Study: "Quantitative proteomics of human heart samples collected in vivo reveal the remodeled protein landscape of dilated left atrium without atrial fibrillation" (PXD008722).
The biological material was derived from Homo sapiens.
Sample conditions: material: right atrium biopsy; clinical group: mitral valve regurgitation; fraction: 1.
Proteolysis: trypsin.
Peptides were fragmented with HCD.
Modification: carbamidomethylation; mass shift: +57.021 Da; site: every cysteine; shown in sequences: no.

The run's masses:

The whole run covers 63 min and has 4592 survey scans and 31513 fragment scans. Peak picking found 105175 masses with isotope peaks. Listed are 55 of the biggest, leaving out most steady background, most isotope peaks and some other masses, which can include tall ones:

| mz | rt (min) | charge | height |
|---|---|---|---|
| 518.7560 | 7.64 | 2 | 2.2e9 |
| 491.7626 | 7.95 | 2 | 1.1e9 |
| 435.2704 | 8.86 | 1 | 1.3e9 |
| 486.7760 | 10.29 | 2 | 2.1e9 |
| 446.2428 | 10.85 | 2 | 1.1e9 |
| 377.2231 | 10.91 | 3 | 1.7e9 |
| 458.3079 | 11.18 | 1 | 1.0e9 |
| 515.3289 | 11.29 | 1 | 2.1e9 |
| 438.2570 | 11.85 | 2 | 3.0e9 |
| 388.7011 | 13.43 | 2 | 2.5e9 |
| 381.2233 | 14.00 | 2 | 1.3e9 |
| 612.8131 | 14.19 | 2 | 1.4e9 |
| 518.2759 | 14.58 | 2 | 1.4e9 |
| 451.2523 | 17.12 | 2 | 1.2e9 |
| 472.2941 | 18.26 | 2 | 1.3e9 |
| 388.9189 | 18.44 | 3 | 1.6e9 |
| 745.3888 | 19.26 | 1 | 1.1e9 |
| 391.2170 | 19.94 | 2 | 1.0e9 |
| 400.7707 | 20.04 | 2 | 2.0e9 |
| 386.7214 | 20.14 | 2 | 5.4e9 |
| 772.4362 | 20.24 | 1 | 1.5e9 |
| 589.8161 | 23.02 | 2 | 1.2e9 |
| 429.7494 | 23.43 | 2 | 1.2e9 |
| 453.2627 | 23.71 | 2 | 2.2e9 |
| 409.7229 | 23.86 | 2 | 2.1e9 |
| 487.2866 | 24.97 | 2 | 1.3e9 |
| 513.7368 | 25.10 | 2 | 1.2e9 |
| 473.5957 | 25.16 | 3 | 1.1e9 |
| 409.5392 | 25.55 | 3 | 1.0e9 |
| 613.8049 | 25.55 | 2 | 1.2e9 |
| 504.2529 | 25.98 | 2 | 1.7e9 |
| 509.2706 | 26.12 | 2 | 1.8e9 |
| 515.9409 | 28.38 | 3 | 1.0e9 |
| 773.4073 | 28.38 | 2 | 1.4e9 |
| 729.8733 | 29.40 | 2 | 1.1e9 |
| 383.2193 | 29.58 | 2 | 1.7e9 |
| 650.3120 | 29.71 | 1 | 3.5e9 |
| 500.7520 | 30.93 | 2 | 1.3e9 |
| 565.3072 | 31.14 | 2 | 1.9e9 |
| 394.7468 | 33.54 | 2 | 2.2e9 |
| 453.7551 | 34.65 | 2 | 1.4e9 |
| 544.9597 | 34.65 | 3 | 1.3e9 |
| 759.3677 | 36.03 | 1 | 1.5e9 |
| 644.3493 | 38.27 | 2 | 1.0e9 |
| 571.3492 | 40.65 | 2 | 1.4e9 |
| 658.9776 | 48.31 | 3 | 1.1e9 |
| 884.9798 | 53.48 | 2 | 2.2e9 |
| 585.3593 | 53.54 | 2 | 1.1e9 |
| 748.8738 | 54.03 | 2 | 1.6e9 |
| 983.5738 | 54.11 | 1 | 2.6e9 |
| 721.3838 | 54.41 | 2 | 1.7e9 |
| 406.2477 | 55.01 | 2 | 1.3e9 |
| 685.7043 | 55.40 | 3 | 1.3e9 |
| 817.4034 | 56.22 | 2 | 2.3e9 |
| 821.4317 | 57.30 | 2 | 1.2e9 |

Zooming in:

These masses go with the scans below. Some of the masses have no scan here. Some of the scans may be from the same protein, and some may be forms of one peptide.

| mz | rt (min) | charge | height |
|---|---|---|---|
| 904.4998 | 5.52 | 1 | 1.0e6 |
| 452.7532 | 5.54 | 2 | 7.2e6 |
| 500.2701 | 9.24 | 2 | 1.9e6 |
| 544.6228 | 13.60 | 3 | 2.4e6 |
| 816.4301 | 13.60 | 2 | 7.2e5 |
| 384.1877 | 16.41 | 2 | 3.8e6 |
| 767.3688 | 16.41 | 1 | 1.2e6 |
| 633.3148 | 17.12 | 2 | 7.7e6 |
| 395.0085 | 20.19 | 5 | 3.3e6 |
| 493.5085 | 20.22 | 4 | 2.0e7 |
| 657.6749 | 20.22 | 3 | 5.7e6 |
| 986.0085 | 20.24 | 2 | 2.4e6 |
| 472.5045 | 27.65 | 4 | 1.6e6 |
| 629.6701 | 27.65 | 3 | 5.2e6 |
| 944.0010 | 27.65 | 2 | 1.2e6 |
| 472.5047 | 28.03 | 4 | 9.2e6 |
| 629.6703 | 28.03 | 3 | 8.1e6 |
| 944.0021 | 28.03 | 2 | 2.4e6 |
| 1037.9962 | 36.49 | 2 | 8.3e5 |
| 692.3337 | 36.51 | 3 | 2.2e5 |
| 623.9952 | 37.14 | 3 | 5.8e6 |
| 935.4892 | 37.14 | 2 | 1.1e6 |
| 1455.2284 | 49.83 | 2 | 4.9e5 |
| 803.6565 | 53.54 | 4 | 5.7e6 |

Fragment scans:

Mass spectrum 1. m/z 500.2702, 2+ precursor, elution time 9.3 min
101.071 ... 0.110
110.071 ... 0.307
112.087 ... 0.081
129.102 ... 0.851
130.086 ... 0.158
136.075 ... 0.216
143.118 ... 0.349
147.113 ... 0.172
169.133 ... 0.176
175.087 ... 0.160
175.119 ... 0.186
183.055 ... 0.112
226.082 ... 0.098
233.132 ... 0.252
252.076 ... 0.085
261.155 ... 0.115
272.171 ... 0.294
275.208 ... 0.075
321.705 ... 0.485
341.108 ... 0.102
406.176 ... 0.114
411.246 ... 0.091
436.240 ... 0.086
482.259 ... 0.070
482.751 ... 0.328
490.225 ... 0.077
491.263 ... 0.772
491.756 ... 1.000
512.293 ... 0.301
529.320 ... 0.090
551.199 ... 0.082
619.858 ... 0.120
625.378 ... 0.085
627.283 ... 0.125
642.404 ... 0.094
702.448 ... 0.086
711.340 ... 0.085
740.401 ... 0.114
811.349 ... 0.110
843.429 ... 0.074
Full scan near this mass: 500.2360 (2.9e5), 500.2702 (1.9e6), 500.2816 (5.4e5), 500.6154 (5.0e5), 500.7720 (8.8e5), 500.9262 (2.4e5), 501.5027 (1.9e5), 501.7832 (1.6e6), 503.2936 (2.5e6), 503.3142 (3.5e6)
Leading candidate: QNDLTRPR, probability 99%
Fragment assignments: prec-NH3 2+ 491.76 | prec-H2O 2+ 491.26 | y5 2+ 321.71 | y4-NH3 512.29 | y2 272.17 | y1 175.12 | y6-NH3 740.40 | a1 101.07 | b3-NH3 341.11 | b2-NH3 226.08 | y5 642.40 | y3-NH3 411.25 | y4 529.32 | y7 2+ 436.24 | b6-NH3 711.34 | y5-NH3 625.38 | immonium R-NH3 112.09

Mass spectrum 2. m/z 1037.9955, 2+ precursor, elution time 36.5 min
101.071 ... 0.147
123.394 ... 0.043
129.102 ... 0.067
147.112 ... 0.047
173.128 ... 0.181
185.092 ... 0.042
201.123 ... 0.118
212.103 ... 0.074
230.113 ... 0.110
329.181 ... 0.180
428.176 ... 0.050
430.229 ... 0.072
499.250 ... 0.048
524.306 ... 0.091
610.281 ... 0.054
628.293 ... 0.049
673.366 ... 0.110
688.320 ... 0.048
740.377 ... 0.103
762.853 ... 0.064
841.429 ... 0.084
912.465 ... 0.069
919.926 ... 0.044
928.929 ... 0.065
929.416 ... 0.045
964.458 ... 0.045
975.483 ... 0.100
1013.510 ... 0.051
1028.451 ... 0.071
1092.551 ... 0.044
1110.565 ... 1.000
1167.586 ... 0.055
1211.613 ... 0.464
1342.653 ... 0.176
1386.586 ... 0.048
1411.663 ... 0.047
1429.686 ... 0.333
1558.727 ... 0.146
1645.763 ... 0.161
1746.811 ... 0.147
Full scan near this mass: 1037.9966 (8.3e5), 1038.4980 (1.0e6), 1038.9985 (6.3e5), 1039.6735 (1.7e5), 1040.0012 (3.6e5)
Leading candidate: TVQTSESMTPTATSETYLK, probability 99%
Fragment assignments: y10 1110.57 | y11 1211.61 | y13 1429.69 | a2 173.13 | b3 329.18 | y12 1342.65 | y15 1645.76 | y16 1746.81 | immonium Q 101.07 | y14 1558.73 | b2 201.12 | int QT 230.11 | y6 740.38 | y4 524.31 | y7 841.43 | int QT-H2O 212.10 | b4 430.23 | y8 912.47 | y1-H2O 129.10 | y17-H2O 2+ 928.93 | y9 1013.51 | b6-H2O 628.29 | b5-H2O 499.25 | y13-H2O 1411.66 | y1 147.11 | y17-NH3 2+ 929.42 | y10-H2O 1092.55

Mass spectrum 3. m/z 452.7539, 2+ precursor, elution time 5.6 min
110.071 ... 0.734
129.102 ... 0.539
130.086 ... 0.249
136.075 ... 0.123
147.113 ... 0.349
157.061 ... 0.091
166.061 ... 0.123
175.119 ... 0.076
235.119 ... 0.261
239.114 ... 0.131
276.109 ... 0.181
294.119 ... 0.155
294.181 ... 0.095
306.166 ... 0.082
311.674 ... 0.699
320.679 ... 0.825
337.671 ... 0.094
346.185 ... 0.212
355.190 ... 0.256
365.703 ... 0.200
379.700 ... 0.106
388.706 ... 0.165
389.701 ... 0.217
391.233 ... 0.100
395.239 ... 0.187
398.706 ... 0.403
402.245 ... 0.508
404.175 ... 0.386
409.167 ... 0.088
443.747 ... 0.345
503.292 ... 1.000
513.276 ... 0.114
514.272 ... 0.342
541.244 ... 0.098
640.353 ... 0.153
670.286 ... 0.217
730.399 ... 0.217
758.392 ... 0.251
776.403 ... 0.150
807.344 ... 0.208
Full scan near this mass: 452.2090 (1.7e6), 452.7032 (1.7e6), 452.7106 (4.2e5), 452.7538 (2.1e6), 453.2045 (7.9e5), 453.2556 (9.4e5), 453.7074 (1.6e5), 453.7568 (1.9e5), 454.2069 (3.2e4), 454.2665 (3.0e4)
Leading candidate: DRNKPFK, probability 90%
Fragment assignments: y1-H2O 129.10 | y1 147.11 | prec-H2O 2+ 443.75 | b4 514.27 | b6 758.39 | y1-NH3 130.09 | a6 730.40 | y6 2+ 395.24 | b6 2+ 379.70 | y3 391.23 | y2 294.18 | b5 2+ 306.17

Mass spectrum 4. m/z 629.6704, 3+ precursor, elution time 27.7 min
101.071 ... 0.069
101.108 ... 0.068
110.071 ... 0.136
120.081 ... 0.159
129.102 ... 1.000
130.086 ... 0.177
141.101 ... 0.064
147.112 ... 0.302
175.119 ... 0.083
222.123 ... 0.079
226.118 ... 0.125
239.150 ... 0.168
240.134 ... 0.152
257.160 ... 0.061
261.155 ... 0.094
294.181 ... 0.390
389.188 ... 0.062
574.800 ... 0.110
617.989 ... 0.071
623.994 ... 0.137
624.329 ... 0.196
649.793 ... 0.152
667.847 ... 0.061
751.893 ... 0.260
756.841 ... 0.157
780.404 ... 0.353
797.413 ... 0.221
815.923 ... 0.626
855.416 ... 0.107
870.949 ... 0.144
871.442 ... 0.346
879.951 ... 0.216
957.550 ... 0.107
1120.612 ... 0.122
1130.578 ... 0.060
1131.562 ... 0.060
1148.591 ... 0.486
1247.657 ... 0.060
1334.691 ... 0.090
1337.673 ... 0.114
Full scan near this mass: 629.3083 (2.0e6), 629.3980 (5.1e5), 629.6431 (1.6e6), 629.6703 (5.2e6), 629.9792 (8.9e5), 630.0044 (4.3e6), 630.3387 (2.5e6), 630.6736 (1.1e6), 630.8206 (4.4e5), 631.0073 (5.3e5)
Leading candidate: KQAGPASVPLRTEEEFK, probability 99%
Fragment assignments: y1-H2O 129.10 | y15 2+ 815.92 | y9 1148.59 | y2 294.18 | y14 2+ 780.40 | y16-NH3 2+ 871.44 | y1 147.11 | y13 2+ 751.89 | b15 2+ 797.41 | y16 2+ 879.95 | y10 2+ 624.33 | y1-NH3 130.09 | b2-H2O 239.15 | b2-H2O 2+ 120.08 | b2-NH3 240.13 | b16 2+ 870.95 | prec-NH3 3+ 623.99 | int AGP 226.12 | y9 2+ 574.80 | y11 1334.69 | immonium Q 101.07 | a1 101.11 | y11 2+ 667.85 | b2 257.16 | y9-H2O 1130.58 | y10 1247.66 | y9-NH3 1131.56

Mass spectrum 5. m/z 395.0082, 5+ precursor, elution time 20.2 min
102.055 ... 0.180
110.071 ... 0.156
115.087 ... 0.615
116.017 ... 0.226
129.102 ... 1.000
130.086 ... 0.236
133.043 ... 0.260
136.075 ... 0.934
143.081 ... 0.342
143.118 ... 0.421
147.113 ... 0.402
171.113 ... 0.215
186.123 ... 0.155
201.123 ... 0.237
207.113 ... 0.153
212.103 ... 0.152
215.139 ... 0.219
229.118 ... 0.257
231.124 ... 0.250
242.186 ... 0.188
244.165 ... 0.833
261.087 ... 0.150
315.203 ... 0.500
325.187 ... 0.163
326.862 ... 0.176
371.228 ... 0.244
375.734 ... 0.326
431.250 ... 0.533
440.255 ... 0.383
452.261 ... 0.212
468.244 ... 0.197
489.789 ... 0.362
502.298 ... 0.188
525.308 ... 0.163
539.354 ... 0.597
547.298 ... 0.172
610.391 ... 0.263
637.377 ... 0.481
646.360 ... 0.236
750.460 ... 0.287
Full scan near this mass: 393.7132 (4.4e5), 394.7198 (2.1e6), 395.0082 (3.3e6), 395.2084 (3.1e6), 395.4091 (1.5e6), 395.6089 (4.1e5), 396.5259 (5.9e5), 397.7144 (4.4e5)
Leading candidate: KLENCNYAVELGKHPAK, probability 99%
Fragment assignments: y1-H2O 129.10 | immonium Y 136.08 | y8-H2O 2+ 431.25 | y3 315.20 | y6 637.38 | int AV-CO 143.12 | y1 147.11 | y8 2+ 440.26 | y9 2+ 489.79 | y7 2+ 375.73 | y7 750.46 | immonium C(cam) 133.04 | int VE 229.12 | b3 371.23 | y2-NH3 201.12 | y1-NH3 130.09 | int AV 171.11 | y4 452.26 | b4-NH3 468.24 | b2 242.19 | immonium E 102.06 | y9 3+ 326.86 | y10 2+ 525.31 | immonium H 110.07 | int GK 186.12

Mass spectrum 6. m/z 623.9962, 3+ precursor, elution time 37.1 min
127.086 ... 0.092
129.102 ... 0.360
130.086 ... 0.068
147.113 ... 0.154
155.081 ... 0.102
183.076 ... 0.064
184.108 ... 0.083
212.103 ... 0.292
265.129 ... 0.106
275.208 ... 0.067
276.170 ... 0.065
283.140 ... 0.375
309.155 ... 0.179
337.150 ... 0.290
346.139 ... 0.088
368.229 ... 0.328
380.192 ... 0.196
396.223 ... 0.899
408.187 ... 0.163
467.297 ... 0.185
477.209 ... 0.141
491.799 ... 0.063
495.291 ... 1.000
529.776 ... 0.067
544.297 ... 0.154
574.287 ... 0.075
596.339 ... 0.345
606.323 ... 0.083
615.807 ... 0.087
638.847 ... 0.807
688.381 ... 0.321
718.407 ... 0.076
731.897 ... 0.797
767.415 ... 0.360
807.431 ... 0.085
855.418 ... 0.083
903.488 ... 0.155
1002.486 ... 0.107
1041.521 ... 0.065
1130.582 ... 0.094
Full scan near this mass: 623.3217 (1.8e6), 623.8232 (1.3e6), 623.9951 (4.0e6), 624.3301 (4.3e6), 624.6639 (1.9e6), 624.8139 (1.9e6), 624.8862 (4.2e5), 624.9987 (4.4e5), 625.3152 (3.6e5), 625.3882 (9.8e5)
Leading candidate: (pyro)-QAGPASVPLRTEEEFKK, probability 90%
Fragment assignments: y10 2+ 638.85 | y12 2+ 731.90 | y13 2+ 767.42 | y1-H2O 129.10 | y11 2+ 688.38 | a3 212.10 | b4 337.15 | a5 380.19 | a4 309.16 | b5 408.19 | y14 3+ 544.30 | y1 147.11 | b6-H2O 477.21 | a2 155.08 | y14-NH3 2+ 807.43 | y1-NH3 130.09 | y2 275.21 | int FK 276.17 | b2 183.08

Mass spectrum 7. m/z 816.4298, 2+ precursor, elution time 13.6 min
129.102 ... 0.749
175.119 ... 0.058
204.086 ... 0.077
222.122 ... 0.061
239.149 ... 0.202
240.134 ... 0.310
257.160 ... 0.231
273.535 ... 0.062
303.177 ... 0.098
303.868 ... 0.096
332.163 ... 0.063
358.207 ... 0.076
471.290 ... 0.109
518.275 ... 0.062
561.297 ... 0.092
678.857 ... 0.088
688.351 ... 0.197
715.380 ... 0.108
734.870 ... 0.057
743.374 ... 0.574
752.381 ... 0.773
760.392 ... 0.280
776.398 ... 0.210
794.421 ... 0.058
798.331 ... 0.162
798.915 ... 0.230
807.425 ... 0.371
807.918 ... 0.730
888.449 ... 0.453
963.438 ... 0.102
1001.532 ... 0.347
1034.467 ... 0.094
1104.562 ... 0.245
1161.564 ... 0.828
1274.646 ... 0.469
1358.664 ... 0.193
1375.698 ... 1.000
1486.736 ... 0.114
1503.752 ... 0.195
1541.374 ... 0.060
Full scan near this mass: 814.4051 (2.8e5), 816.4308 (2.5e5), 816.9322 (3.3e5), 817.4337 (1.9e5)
Leading candidate: KQTLCLQAQREEK, probability 99%
Fragment assignments: y11 1375.70 | y9 1161.56 | y12 2+ 752.38 | y1-H2O 129.10 | prec-NH3 2+ 807.92 | b12 2+ 743.37 | y10 1274.65 | y7 888.45 | prec-H2O 2+ 807.43 | y8 1001.53 | b2-NH3 240.13 | y6 760.39 | b2 257.16 | b2-H2O 239.15 | y11 2+ 688.35 | y12 1503.75 | y11-NH3 1358.66 | y12-NH3 1486.74 | b4 471.29 | y4 561.30 | b11 2+ 678.86 | b3 358.21

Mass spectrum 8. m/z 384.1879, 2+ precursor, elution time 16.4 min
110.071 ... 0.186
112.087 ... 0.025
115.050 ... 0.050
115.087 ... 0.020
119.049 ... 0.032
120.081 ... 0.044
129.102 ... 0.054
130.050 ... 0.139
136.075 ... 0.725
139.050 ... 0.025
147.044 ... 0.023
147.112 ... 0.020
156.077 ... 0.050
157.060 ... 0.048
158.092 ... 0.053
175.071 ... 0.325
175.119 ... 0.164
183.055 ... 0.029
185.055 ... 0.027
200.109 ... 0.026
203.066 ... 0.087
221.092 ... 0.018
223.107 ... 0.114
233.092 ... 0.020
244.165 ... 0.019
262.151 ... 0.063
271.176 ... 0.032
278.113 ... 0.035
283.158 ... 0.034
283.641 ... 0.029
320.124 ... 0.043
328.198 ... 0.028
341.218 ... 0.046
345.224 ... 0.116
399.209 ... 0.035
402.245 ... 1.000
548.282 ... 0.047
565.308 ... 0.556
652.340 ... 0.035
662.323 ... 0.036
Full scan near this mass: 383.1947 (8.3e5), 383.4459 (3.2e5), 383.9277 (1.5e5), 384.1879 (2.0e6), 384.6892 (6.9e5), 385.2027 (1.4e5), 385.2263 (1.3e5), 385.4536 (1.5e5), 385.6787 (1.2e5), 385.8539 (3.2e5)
Leading candidate: DSYGGLR, probability 99%
Fragment assignments: y4 402.25 | immonium Y 136.08 | y5 565.31 | a2 175.07 | y1 175.12 | y3 345.22 | b2 203.07 | y1-NH3 158.09 | int GG 115.05 | y5-NH3 548.28 | y6 652.34 | int YGG 278.11 | y5 2+ 283.16 | y2-NH3 271.18 | y3-NH3 328.20 | b2-H2O 185.06 | immonium R-NH3 112.09 | int YG 221.09

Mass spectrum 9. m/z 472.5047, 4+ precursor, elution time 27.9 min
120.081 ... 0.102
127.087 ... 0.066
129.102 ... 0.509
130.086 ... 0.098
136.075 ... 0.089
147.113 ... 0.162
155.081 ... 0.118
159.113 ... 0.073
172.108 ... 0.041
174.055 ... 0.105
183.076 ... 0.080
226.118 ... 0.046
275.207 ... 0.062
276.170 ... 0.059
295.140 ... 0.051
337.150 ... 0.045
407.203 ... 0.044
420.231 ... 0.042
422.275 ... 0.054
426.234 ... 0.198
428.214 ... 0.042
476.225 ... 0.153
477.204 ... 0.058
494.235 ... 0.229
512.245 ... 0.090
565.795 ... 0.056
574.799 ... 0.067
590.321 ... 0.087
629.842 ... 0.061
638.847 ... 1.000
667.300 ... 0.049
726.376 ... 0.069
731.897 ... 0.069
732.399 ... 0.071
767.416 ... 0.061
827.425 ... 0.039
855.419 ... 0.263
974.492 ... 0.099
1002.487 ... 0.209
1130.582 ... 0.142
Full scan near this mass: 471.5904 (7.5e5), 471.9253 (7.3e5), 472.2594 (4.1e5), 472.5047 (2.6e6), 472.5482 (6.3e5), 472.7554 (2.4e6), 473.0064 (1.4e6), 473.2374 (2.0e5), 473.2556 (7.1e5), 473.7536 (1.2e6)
Relative to scan 6, the neutral mass is about 17.02 Da heavier. Recurring here: that scan's y1, y2, y10 2+, y12 2+ and y13 2+.
Leading candidate: QAGPASVPLRTEEEFKK, probability 99%
Fragment assignments: y10 2+ 638.85 | y1-H2O 129.10 | b6-H2O 494.24 | y10 3+ 426.23 | y1 147.11 | int GP 155.08 | immonium F 120.08 | y1-NH3 130.09 | b6 512.25 | y9 2+ 590.32 | b2-NH3 183.08 | y12 2+ iso1 732.40 | y12 2+ 731.90 | int PLRTEE 726.38 | int GP-CO 127.09 | y2 275.21 | y10-H2O 2+ 629.84 | y13 2+ 767.42 | int FK 276.17 | y3 422.28 | int AGP 226.12 | b4-NH3 337.15 | b5-H2O 407.20 | a2 172.11

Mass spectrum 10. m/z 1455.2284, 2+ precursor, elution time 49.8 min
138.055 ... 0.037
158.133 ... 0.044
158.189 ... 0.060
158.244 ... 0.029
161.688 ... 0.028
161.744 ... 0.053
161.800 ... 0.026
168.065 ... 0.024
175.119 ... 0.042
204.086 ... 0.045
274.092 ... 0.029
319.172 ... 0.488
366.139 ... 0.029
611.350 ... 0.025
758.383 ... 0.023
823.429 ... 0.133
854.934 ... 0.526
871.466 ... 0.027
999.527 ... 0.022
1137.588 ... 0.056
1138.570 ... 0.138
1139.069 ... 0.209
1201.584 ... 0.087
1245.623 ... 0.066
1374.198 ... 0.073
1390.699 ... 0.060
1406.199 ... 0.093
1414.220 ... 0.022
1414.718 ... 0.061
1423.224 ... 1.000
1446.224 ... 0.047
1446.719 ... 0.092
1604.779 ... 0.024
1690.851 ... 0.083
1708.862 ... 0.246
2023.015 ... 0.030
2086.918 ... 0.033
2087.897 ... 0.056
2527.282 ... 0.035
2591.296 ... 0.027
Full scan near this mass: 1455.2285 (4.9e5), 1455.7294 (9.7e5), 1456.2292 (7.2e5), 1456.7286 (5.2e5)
Leading candidate: LVQAAQM(ox)LQSDPYSVPARDYLIDGSR, probability 90%
Fragment assignments: prec-CH4SO 2+ 1423.22 | y15 2+ 854.93 | y3 319.17 | y15 1708.86 | y7 823.43 | prec-NH3 2+ 1446.72 | b11 1201.58 | y15-H2O 1690.85 | y11-NH3 1245.62 | b11-CH4SO 1137.59 | prec-H2O 2+ 1446.22 | y1 175.12 | b23-CH4SO 2527.28 | b19-CH4SO 2023.02 | b8 871.47 | b23 2591.30 | b6 611.35 | b7 758.38 | b9 999.53

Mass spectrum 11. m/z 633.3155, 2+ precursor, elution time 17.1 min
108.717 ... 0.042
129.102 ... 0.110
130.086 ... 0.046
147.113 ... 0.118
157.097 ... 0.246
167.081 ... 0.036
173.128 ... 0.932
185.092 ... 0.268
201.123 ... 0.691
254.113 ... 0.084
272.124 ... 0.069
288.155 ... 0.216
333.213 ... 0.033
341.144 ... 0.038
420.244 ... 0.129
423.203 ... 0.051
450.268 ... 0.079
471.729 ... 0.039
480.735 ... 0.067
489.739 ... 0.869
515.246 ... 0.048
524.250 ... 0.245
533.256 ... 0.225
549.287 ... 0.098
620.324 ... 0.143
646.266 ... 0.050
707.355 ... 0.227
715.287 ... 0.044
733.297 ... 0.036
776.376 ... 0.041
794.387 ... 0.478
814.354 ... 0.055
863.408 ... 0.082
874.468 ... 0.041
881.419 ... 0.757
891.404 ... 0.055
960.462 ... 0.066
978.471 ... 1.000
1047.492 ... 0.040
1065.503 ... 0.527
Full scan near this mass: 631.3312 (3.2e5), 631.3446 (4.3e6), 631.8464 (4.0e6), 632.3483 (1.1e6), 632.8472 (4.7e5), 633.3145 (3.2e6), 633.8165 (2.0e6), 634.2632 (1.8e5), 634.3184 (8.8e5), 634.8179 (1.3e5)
Leading candidate: SLSPSSSAESSVK, probability 99%
Fragment assignments: y10 978.47 | a2 173.13 | y10 2+ 489.74 | y9 881.42 | b2 201.12 | y11 1065.50 | y8 794.39 | int SP 185.09 | int SP-CO 157.10 | y11-H2O 2+ 524.25 | y7 707.36 | y11 2+ 533.26 | b3 288.16 | y6 620.32 | y4 420.24 | y1 147.11 | y1-H2O 129.10 | y5 549.29 | int SPS-H2O 254.11 | y9-H2O 863.41 | int SPS 272.12 | y10-H2O 2+ 480.74 | y10-H2O 960.46 | y1-NH3 130.09 | y8-H2O 776.38 | y11-H2O 1047.49 | int SP-H2O 167.08 | y3 333.21

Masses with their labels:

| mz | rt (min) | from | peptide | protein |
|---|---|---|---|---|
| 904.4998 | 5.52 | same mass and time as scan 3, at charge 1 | DRNKPFK | FKBP1A (or a close relative) |
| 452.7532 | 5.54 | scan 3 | DRNKPFK | FKBP1A (or a close relative) |
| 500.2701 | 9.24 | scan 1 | QNDLTRPR | AFG1L |
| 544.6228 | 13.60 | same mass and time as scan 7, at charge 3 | KQTLCLQAQREEK | WASHC2A |
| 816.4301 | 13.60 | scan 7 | KQTLCLQAQREEK | WASHC2A |
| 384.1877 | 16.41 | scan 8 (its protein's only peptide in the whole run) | DSYGGLR | USP28 (rests on one peptide) |
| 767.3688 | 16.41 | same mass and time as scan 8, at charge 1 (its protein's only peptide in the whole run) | DSYGGLR | USP28 (rests on one peptide) |
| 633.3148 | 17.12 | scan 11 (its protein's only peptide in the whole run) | SLSPSSSAESSVK | PPP1R3A (rests on one peptide) |
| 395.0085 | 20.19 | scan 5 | KLENCNYAVELGKHPAK | PLS3 |
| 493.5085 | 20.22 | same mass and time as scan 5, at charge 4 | KLENCNYAVELGKHPAK | PLS3 |
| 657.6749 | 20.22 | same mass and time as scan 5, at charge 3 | KLENCNYAVELGKHPAK | PLS3 |
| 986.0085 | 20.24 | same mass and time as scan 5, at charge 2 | KLENCNYAVELGKHPAK | PLS3 |
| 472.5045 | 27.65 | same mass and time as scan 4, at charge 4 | KQAGPASVPLRTEEEFK | PDIA3 |
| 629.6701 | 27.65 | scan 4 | KQAGPASVPLRTEEEFK | PDIA3 |
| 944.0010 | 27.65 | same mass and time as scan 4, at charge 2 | KQAGPASVPLRTEEEFK | PDIA3 |
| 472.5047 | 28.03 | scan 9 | QAGPASVPLRTEEEFKK | PDIA3 |
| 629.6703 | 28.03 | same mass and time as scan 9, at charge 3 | QAGPASVPLRTEEEFKK | PDIA3 |
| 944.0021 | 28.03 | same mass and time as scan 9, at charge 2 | QAGPASVPLRTEEEFKK | PDIA3 |
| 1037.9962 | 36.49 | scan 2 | TVQTSESMTPTATSETYLK | AFG1L |
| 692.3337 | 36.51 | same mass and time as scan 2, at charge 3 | TVQTSESMTPTATSETYLK | AFG1L |
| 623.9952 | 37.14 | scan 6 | (pyro)-QAGPASVPLRTEEEFKK | PDIA3 |
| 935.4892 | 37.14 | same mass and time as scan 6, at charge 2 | (pyro)-QAGPASVPLRTEEEFKK | PDIA3 |
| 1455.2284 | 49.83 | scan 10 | LVQAAQM(ox)LQSDPYSVPARDYLIDGSR | VCL |
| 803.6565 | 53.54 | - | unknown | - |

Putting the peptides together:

- Scans 1 and 2: 2 peptides of AFG1-like ATPase (AFG1L, Q8WV93). These scans cover residues 49-67 and 318-325 of its 481 residues.
- Scans 4, 6 and 9: 2 peptides of Protein disulfide-isomerase A3 (PDIA3, P30101). These scans cover residues 130-147 of its 505 residues.